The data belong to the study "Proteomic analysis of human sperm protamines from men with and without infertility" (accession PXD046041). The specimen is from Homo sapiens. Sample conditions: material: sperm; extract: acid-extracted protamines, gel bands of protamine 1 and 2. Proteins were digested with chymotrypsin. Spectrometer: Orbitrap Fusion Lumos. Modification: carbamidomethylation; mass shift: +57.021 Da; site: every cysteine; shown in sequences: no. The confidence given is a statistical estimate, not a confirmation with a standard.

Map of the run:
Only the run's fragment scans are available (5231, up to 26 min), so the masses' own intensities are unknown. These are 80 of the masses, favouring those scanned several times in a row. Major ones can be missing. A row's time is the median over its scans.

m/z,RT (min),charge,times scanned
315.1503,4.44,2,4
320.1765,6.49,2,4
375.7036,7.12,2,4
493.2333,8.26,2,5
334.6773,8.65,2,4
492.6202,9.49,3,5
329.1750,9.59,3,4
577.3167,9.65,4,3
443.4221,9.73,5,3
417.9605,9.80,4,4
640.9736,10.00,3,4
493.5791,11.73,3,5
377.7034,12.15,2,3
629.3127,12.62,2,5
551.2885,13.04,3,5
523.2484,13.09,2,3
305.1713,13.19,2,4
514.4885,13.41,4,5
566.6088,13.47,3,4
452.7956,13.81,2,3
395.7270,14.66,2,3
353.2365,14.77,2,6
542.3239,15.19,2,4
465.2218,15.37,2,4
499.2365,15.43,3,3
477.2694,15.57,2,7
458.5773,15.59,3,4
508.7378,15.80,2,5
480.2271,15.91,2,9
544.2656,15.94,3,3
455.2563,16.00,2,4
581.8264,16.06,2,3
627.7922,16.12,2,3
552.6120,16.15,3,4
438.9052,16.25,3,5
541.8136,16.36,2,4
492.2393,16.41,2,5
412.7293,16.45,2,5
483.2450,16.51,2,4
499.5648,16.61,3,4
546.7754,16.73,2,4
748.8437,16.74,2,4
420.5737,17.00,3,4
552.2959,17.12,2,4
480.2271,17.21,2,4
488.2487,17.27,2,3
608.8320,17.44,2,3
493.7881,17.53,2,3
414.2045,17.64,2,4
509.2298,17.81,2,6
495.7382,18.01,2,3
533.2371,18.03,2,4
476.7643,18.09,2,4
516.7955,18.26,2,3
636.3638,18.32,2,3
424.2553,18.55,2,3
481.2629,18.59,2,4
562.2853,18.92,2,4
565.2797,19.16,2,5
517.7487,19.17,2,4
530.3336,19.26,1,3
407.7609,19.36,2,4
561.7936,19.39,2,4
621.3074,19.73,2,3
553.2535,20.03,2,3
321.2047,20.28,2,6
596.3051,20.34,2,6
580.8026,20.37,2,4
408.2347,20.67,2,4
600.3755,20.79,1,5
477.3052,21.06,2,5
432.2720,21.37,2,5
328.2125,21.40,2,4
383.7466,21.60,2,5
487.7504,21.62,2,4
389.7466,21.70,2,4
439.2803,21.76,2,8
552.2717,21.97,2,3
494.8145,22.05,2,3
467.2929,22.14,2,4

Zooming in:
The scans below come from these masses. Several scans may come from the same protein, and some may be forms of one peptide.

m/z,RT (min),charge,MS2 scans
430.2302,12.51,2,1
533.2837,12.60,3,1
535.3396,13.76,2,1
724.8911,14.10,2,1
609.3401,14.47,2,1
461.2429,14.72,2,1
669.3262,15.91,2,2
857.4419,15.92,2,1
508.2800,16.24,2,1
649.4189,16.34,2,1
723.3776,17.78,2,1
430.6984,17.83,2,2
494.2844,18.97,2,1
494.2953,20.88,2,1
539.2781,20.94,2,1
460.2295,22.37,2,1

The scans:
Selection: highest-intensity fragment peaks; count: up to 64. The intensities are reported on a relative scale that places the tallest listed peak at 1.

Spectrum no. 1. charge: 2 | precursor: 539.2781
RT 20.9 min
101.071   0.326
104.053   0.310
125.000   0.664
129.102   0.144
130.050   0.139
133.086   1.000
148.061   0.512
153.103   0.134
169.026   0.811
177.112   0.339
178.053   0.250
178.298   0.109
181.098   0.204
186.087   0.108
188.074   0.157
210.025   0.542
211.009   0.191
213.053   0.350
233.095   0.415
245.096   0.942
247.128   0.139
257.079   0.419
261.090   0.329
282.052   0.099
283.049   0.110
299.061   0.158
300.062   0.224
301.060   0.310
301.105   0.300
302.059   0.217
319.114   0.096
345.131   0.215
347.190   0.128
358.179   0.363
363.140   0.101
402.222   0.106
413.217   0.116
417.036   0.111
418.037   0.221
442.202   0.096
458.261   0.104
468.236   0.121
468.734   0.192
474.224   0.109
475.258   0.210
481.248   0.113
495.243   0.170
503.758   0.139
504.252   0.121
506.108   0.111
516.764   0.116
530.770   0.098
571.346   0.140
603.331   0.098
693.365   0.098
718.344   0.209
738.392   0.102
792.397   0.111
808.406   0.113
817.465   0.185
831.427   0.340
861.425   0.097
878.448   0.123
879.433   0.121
Matched peaks:
* 148.061 = y1 +E
* 247.128 = y2 +V
* 603.331 = y5 +KDI
* 817.465 = y7 +TL
* 261.090 = b2 +ME
* 718.344 = b6
* 831.427 = b7 +I
* 130.050 = y1-H2O
* 233.095 = a2
* 530.770 = parent-NH3(2+)
* 104.053 = imm M
First choice: METLKDIVE
P(correct): 0.99

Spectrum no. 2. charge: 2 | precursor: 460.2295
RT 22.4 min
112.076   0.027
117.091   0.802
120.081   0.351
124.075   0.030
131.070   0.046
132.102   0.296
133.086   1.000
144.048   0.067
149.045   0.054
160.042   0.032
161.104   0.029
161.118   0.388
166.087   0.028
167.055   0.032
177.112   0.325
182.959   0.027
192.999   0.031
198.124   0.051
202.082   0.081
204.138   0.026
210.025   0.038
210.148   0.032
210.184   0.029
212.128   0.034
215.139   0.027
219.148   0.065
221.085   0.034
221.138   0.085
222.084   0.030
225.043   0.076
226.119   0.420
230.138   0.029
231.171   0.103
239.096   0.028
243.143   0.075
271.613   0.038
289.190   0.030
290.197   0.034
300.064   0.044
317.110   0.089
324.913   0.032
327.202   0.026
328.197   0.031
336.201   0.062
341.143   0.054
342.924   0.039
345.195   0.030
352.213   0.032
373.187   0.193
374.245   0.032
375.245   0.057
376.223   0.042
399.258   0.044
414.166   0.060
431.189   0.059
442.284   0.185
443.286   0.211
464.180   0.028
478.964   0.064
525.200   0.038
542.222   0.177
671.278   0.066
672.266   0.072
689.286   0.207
Matched peaks:
* 132.102 = y1 +L
* 231.171 = y2 +V
* 202.082 = b2 +NS
* 317.110 = b3 +D
* 414.166 = b4 +P
* 542.222 = b5 +Q
* 689.286 = b6 +F
* 525.200 = b5-NH3
* 671.278 = b6-H2O
* 672.266 = b6-NH3
* 341.143 = int DPQ
* 373.187 = int PQF
* 120.081 = imm F
First choice: NSDPQFVL
P(correct): 0.99

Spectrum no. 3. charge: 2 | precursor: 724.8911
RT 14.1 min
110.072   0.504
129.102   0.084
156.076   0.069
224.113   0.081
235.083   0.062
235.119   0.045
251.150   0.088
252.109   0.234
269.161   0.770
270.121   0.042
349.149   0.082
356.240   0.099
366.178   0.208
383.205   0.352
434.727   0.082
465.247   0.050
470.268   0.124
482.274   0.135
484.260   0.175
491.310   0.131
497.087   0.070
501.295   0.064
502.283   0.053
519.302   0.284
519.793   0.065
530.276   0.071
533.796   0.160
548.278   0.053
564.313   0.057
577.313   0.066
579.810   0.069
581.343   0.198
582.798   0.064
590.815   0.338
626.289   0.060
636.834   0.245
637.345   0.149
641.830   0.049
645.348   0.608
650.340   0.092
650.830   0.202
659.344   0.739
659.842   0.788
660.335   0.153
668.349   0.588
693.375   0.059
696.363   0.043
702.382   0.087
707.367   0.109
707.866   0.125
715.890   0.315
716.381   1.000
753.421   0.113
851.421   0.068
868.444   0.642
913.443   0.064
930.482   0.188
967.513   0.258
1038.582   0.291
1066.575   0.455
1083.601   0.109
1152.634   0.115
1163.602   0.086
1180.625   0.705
Matched peaks:
* 269.161 = y2 +HL
* 383.205 = y3 +N
* 482.274 = y4 +V
* 581.343 = y5 +V
* 696.363 = y6 +D
* 930.482 = y8 +PH
* 356.240 = b3 +RAK
* 519.302 = b4 +Y
* 753.421 = b6 +PH
* 868.444 = b7 +D
* 434.727 = b7(2+)
* 967.513 = b8 +V
* 484.260 = b8(2+)
* 1066.575 = b9 +V
* 533.796 = b9(2+)
* 1180.625 = b10 +N
* 590.815 = b10(2+)
* 659.344 = b11(2+) +H
* 251.150 = y2-H2O
* 366.178 = y3-NH3
* 465.247 = y4-NH3
* 564.313 = y5-NH3
* 913.443 = y8-NH3
* 501.295 = b4-H2O
* 502.283 = b4-NH3
* 851.421 = b7-NH3
* 1163.602 = b10-NH3
* 650.340 = b11-H2O(2+)
* 650.830 = b11-NH3(2+)
* 491.310 = a4
* 1038.582 = a9
* 1152.634 = a10
* 715.890 = parent-H2O(2+)
* 716.381 = parent-NH3(2+)
* 224.113 = int NH-CO
* 235.119 = int PH
* 252.109 = int NH
* 110.072 = imm H
* 659.842 = b11(2+) iso1
First choice: RAKYPHDVVNHL
P(correct): 0.99

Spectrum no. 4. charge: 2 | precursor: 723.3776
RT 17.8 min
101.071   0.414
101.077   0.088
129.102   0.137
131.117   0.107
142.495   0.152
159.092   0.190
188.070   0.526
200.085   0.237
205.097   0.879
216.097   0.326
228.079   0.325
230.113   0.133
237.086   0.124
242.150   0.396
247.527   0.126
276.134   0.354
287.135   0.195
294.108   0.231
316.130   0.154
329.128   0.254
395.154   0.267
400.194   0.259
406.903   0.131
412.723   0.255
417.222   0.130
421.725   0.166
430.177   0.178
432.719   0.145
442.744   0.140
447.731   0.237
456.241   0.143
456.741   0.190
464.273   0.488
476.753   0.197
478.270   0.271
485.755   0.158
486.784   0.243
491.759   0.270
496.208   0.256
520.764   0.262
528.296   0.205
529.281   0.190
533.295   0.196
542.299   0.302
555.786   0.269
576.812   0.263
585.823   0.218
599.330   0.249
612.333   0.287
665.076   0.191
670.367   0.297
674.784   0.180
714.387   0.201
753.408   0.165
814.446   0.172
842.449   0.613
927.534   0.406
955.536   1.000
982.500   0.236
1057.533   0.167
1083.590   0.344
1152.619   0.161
Matched peaks:
* 205.097 = y1 +W
* 276.134 = y2 +A
* 400.194 = b3 +RQD
* 528.296 = b4 +K
* 599.330 = b5 +A
* 670.367 = b6 +A
* 842.449 = b8 +TA
* 421.725 = b8(2+)
* 955.536 = b9 +I
* 478.270 = b9(2+)
* 1083.590 = b10 +Q
* 542.299 = b10(2+)
* 585.823 = b11(2+) +S
* 753.408 = b7-H2O
* 412.723 = b8-H2O(2+)
* 533.295 = b10-H2O(2+)
* 1152.619 = b11-H2O
* 576.812 = b11-H2O(2+)
* 612.333 = b12-H2O(2+)
* 927.534 = a9
* 714.387 = parent-H2O(2+)
* 216.097 = int QS
* 242.150 = int IQ
* 287.135 = int QSA
* 101.071 = imm Q
* 159.092 = imm W
First choice: RQDKAATAIQSAW
P(correct): 0.99

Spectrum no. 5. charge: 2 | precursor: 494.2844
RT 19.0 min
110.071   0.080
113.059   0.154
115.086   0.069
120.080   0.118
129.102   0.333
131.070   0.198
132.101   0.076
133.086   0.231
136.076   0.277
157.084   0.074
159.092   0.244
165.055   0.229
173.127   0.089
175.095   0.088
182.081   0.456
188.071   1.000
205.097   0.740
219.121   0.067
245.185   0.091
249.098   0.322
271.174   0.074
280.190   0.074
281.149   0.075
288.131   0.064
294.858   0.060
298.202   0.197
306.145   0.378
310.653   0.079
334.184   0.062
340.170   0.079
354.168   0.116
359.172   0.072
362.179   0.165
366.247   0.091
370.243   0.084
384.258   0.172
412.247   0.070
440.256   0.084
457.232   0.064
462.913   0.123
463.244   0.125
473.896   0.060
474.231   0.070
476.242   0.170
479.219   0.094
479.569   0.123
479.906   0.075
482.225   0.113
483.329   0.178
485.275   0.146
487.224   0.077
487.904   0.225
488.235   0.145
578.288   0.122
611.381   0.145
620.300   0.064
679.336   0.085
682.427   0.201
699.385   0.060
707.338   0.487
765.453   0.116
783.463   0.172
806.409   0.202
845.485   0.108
Matched peaks:
* 205.097 = y1 +W
* 306.145 = y2 +T
* 845.485 = y7
* 271.174 = b3 +AAK
* 384.258 = b4 +I
* 483.329 = b5 +V
* 611.381 = b6 +Q
* 682.427 = b7 +A
* 783.463 = b8 +T
* 288.131 = y2-H2O
* 359.172 = y3-H2O
* 487.224 = y4-H2O
* 699.385 = y6-H2O
* 366.247 = b4-H2O
* 765.453 = b8-H2O
* 115.086 = a2
* 485.275 = parent-H2O(2+)
* 159.092 = imm W
First choice: AAKIVQATW
P(correct): 0.99

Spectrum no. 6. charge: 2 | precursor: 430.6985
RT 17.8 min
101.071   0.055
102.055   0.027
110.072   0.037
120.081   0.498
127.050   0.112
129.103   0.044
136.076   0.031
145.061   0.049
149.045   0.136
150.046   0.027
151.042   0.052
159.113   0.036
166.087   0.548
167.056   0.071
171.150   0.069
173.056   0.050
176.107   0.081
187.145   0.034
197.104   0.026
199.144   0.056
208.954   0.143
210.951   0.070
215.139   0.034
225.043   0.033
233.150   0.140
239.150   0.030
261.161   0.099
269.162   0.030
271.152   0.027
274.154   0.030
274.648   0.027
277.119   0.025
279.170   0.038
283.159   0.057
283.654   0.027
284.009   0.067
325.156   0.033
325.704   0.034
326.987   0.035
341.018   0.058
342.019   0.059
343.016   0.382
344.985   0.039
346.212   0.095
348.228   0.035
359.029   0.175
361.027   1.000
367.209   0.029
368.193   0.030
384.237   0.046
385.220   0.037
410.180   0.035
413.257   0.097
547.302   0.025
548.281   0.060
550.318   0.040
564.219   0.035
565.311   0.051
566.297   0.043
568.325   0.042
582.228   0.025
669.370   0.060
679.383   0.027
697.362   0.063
Matched peaks: no assignments
First choice: unknown

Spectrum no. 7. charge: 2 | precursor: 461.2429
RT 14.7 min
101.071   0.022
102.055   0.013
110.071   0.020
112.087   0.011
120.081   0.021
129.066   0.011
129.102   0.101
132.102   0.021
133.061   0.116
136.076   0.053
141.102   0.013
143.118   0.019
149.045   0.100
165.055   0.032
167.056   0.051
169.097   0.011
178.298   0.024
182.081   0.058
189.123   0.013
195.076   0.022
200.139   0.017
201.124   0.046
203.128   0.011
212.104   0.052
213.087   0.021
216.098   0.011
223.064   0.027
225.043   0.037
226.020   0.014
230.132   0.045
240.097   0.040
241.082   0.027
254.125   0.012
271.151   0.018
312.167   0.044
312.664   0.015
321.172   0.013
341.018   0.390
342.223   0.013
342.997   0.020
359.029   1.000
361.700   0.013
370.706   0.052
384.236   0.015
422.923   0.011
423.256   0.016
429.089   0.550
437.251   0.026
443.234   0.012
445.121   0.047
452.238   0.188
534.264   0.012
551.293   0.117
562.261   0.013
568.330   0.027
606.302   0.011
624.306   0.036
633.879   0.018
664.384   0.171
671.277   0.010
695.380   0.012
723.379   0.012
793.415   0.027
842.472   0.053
Matched peaks:
* 182.081 = y1 +Y
* 437.251 = y3 +RV
* 551.293 = y4 +N
* 664.384 = y5 +I
* 793.415 = y6 +E
* 321.172 = b5(2+)
* 370.706 = b6(2+) +V
* 534.264 = y4-NH3
* 240.097 = b2-H2O
* 241.082 = b2-NH3
* 624.306 = b5-NH3
* 312.167 = b5-H2O(2+)
* 723.379 = b6-NH3
* 361.700 = b6-H2O(2+)
* 101.071 = a1
* 452.238 = parent-H2O(2+)
* 384.236 = int INR
* 102.055 = imm E
* 112.087 = imm R-NH3
* 136.076 = imm Y
First choice: QEINRVY
P(correct): 0.99

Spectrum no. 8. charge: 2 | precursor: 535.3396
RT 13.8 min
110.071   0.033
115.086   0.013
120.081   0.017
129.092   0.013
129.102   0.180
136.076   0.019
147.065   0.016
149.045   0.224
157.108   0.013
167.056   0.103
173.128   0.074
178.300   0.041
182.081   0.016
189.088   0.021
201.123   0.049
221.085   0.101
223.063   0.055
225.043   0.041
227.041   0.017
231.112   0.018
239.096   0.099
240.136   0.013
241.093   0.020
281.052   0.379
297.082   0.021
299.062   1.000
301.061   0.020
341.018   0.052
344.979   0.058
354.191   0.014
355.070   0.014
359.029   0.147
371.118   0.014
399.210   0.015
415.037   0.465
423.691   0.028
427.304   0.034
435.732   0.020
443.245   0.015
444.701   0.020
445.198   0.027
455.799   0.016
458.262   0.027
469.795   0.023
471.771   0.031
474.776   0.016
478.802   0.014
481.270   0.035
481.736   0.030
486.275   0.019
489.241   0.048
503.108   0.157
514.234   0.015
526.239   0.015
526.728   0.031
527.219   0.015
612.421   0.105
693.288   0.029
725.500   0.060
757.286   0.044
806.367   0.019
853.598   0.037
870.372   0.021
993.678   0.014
Matched peaks:
* 612.421 = y5
* 725.500 = y6 +L
* 853.598 = y7 +K
* 427.304 = y7(2+)
* 458.262 = b4
* 469.795 = b8(2+)
* 189.088 = a2
First choice: SEKLPRKVL
P(correct): 0.55

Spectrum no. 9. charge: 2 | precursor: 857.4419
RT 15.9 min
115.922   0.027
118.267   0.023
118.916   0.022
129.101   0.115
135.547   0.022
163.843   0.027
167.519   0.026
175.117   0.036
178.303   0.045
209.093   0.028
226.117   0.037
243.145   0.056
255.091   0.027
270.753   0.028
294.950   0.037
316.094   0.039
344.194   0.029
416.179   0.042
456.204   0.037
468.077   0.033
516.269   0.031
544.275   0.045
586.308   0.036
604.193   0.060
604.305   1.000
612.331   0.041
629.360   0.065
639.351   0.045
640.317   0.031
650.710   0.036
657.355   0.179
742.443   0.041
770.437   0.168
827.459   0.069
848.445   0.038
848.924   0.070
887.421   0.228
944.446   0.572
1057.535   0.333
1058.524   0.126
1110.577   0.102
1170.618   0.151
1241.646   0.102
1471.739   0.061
Matched peaks:
* 175.117 = y1 +R
* 604.305 = y6
* 887.421 = y9 +PAD
* 944.446 = y10 +G
* 1057.535 = y11 +L
* 1170.618 = y12 +L
* 1241.646 = y13 +A
* 1471.739 = y15 +TE
* 243.145 = b2 +KN
* 344.194 = b3 +T
* 544.275 = b5 +EA
* 657.355 = b6 +L
* 770.437 = b7 +L
* 827.459 = b8 +G
* 1110.577 = b11 +PAD
* 612.331 = y13-H2O(2+)
* 226.117 = b2-NH3
* 456.204 = b4-NH3
* 639.351 = b6-H2O
* 629.360 = a6
* 742.443 = a7
* 848.445 = parent-H2O(2+)
* 848.924 = parent-NH3(2+)
* 416.179 = int NTEA
First choice: KNTEALLGPADPSASSR
P(correct): 0.99

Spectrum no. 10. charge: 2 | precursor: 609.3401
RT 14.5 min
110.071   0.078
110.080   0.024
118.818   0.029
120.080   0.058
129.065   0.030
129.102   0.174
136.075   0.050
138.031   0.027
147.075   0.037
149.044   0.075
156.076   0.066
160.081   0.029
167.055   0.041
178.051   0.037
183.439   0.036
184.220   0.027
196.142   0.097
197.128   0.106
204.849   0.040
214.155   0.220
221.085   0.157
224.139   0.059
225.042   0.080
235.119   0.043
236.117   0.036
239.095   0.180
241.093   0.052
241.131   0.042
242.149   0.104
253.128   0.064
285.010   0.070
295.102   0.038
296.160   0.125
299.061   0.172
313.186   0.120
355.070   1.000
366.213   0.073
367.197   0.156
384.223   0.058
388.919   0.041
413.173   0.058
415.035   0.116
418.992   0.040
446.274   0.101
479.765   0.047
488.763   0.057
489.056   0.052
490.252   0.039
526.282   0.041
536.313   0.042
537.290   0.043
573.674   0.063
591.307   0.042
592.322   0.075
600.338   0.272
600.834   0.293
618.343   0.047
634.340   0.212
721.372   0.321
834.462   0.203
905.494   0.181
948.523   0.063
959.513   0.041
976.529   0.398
Matched peaks:
* 156.076 = y1 +H
* 253.128 = y2 +P
* 537.290 = y4 +RQ
* 634.340 = y5 +P
* 721.372 = y6 +S
* 834.462 = y7 +L
* 905.494 = y8 +A
* 976.529 = y9 +A
* 488.763 = y9(2+)
* 242.149 = b2 +QL
* 313.186 = b3 +A
* 384.223 = b4 +A
* 235.119 = y2-H2O
* 479.765 = y9-H2O(2+)
* 224.139 = b2-H2O
* 296.160 = b3-NH3
* 366.213 = b4-H2O
* 367.197 = b4-NH3
* 948.523 = b9-NH3
* 214.155 = a2
* 600.338 = parent-H2O(2+)
* 110.071 = imm H
First choice: QLAALSPRQPH
P(correct): 0.99

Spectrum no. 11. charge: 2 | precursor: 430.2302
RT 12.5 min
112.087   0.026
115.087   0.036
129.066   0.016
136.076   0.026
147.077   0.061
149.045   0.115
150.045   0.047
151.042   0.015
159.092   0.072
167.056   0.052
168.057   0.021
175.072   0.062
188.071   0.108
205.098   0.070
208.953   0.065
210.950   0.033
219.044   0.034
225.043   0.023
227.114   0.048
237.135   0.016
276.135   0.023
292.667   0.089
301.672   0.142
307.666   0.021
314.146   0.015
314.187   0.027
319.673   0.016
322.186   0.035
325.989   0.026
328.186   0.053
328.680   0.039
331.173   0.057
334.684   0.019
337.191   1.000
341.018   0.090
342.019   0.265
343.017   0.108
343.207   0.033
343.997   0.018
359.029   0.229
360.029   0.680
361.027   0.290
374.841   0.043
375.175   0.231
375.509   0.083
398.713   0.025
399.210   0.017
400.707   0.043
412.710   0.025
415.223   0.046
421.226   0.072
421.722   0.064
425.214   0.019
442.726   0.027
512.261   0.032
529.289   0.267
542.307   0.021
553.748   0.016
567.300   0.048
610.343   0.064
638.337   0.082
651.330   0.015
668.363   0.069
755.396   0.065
Matched peaks:
* 205.098 = y1 +W
* 276.135 = y2 +A
* 529.289 = y4 +PR
* 175.072 = b2 +SS
* 331.173 = b3 +R
* 292.667 = b5(2+) +PR
* 328.186 = b6(2+) +A
* 512.261 = y4-NH3
* 668.363 = y5-NH3
* 334.684 = y5-NH3(2+)
* 755.396 = y6-NH3
* 314.146 = b3-NH3
* 567.300 = b5-NH3
* 638.337 = b6-NH3
* 319.673 = b6-NH3(2+)
* 147.077 = a2
* 421.226 = parent-H2O(2+)
* 421.722 = parent-NH3(2+)
* 112.087 = imm R-NH3
* 159.092 = imm W
First choice: SSRPRAW
P(correct): 0.98

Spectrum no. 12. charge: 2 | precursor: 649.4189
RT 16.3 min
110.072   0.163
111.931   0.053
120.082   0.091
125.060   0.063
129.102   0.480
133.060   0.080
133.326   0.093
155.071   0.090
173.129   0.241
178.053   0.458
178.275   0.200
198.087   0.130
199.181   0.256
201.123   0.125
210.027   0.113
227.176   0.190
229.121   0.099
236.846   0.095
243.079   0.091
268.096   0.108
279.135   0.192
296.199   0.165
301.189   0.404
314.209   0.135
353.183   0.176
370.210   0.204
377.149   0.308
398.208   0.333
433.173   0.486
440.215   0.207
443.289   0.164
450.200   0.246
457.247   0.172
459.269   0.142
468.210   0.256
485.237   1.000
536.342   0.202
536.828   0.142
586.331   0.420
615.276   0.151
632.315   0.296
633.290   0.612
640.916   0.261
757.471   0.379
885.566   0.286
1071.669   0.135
Matched peaks: no assignments
First choice: unidentified

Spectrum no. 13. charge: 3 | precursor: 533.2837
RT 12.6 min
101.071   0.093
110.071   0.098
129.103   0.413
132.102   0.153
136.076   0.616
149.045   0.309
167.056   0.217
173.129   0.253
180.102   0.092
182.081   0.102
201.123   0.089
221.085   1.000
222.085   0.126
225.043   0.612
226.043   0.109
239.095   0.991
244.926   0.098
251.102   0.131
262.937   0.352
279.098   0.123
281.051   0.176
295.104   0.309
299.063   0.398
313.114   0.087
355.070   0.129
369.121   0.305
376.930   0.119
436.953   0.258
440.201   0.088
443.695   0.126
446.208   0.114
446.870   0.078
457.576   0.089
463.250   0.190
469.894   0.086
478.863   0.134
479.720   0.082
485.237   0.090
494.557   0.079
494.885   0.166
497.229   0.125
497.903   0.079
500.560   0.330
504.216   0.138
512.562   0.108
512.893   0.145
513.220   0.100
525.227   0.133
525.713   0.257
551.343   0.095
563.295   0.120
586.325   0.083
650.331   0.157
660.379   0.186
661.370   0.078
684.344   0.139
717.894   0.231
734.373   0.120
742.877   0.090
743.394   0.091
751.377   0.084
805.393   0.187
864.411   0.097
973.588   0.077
Matched peaks:
* 132.102 = y1 +L
* 973.588 = y9
* 551.343 = y10(2+) +K
* 660.379 = y12(2+) +SM
* 717.894 = y13(2+) +D
* 279.098 = b2 +YD
* 684.344 = b12(2+)
* 251.102 = a2
* 136.076 = imm Y
First choice: YDSMKGKGTRDKVL
P(correct): 0.90

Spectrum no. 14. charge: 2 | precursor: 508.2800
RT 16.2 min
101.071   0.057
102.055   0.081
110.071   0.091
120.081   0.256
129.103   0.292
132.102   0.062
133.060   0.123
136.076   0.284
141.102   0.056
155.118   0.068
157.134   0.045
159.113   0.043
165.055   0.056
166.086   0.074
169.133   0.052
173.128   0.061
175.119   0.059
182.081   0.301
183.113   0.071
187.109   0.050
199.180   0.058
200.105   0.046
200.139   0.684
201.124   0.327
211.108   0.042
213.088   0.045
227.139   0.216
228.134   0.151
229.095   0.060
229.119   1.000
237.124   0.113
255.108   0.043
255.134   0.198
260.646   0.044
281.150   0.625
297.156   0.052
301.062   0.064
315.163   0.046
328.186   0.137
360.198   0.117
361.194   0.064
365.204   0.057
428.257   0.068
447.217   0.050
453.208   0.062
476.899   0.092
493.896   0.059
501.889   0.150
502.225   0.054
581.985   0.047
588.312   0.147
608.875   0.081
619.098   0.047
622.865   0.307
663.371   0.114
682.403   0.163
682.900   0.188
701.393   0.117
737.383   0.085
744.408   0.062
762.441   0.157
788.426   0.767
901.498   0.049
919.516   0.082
Matched peaks:
* 175.119 = y1 +R
* 360.198 = y3 +GQ
* 588.312 = y5 +VE
* 701.393 = y6 +L
* 788.426 = y7 +S
* 901.498 = y8 +I
* 228.134 = b2 +NI
* 315.163 = b3 +S
* 211.108 = b2-NH3
* 297.156 = b3-H2O
* 200.139 = a2
* 101.071 = imm Q
* 102.055 = imm E
First choice: NISLVEGQR
P(correct): 0.95

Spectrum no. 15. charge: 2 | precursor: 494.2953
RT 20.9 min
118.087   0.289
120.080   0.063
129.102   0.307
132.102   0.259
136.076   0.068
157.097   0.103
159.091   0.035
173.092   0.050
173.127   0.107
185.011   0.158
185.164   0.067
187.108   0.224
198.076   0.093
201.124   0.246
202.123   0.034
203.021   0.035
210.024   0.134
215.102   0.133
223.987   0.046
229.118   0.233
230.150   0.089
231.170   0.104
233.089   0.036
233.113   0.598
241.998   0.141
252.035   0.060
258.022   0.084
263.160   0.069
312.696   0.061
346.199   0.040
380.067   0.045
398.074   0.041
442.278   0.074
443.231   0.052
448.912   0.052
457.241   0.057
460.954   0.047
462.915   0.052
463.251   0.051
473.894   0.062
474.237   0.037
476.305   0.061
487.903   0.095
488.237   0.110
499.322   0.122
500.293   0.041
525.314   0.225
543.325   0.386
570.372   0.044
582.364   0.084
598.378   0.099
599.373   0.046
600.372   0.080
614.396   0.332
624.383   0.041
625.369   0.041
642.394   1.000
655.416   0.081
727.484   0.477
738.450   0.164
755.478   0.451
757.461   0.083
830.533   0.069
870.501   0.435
Matched peaks:
* 118.087 = y1 +V
* 233.113 = y2 +D
* 346.199 = y3 +I
* 442.278 = b4
* 543.325 = b5 +T
* 642.394 = b6 +V
* 755.478 = b7 +I
* 870.501 = b8 +D
* 215.102 = y2-H2O
* 525.314 = b5-H2O
* 263.160 = b5-H2O(2+)
* 624.383 = b6-H2O
* 625.369 = b6-NH3
* 312.696 = b6-H2O(2+)
* 738.450 = b7-NH3
* 614.396 = a6
* 727.484 = a7
* 173.127 = int VT-CO
* 187.108 = int SV
* 201.124 = int VT
* 229.118 = int ID
First choice: RSVVTVIDV
P(correct): 0.99

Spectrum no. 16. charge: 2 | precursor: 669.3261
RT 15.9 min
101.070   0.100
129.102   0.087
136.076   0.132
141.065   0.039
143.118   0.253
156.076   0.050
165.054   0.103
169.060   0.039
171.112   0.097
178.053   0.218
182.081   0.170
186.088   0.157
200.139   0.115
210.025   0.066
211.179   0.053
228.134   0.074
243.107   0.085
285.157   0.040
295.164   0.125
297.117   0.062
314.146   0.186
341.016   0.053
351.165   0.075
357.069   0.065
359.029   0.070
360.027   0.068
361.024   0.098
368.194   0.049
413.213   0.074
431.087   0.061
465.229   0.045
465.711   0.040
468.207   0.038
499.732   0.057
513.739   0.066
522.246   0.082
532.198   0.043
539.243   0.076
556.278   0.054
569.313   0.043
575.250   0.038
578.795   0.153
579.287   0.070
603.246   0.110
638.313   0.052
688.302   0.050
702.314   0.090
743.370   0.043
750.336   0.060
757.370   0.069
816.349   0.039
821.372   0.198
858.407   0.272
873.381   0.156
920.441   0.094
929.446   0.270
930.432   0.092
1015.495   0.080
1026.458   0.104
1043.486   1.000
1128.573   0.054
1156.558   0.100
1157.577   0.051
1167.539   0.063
Matched peaks:
* 182.081 = y1 +Y
* 295.164 = y2 +L
* 1167.539 = y10
* 171.112 = b2 +GI
* 285.157 = b3 +N
* 413.213 = b4 +Q
* 569.313 = b5 +R
* 743.370 = b7 +SS
* 858.407 = b8 +D
* 929.446 = b9 +A
* 465.229 = b9(2+)
* 1043.486 = b10 +N
* 522.246 = b10(2+)
* 1156.558 = b11 +L
* 578.795 = b11(2+)
* 1026.458 = b10-NH3
* 513.739 = b10-NH3(2+)
* 143.118 = a2
* 1015.495 = a10
* 1128.573 = a11
* 186.088 = int AN
* 200.139 = int IN-CO
* 228.134 = int IN
* 243.107 = int NQ
* 101.070 = imm Q
* 136.076 = imm Y
First choice: GINQRSSDANLY
P(correct): 0.99

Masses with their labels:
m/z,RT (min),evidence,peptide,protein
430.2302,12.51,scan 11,SSRPRAW,CIMIP3 (or a close relative)
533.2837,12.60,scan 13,YDSMKGKGTRDKVL,ANXA2 (or a close relative)
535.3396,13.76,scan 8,SEKLPRKVL (uncertain),"SPACA9, if the peptide is right"
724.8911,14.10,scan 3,RAKYPHDVVNHL,SPACA9
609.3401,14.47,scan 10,QLAALSPRQPH,IQCN
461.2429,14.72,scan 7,QEINRVY,ANXA2 (or a close relative)
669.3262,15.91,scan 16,GINQRSSDANLY,CAMP
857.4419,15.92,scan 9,KNTEALLGPADPSASSR,IQCN
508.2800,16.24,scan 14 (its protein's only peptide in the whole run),NISLVEGQR,SPATA31D1 (or a close relative) (rests on one peptide)
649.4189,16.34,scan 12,no label,-
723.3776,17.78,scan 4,RQDKAATAIQSAW,IQCN
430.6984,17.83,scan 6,no label,-
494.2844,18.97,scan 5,AAKIVQATW,IQCN
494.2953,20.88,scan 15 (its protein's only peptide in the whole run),RSVVTVIDV,"FLG2, a contaminant (rests on one peptide)"
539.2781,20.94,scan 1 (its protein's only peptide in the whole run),METLKDIVE,AZGP1 (rests on one peptide)
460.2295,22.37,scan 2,NSDPQFVL,BLMH

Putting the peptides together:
- Scans 4, 5, 9 and 10: 4 peptides of IQ domain-containing protein N (IQCN, Q9H0B3). These scans cover residues 1101-1124, 1139-1147 and 1157-1173 of its 1180 residues.
- Scans 7 and 13: 2 peptides of Annexin A2 (ANXA2, P07355). These scans cover residues 141-147 and 275-288 of its 339 residues. Each could also come from a close relative.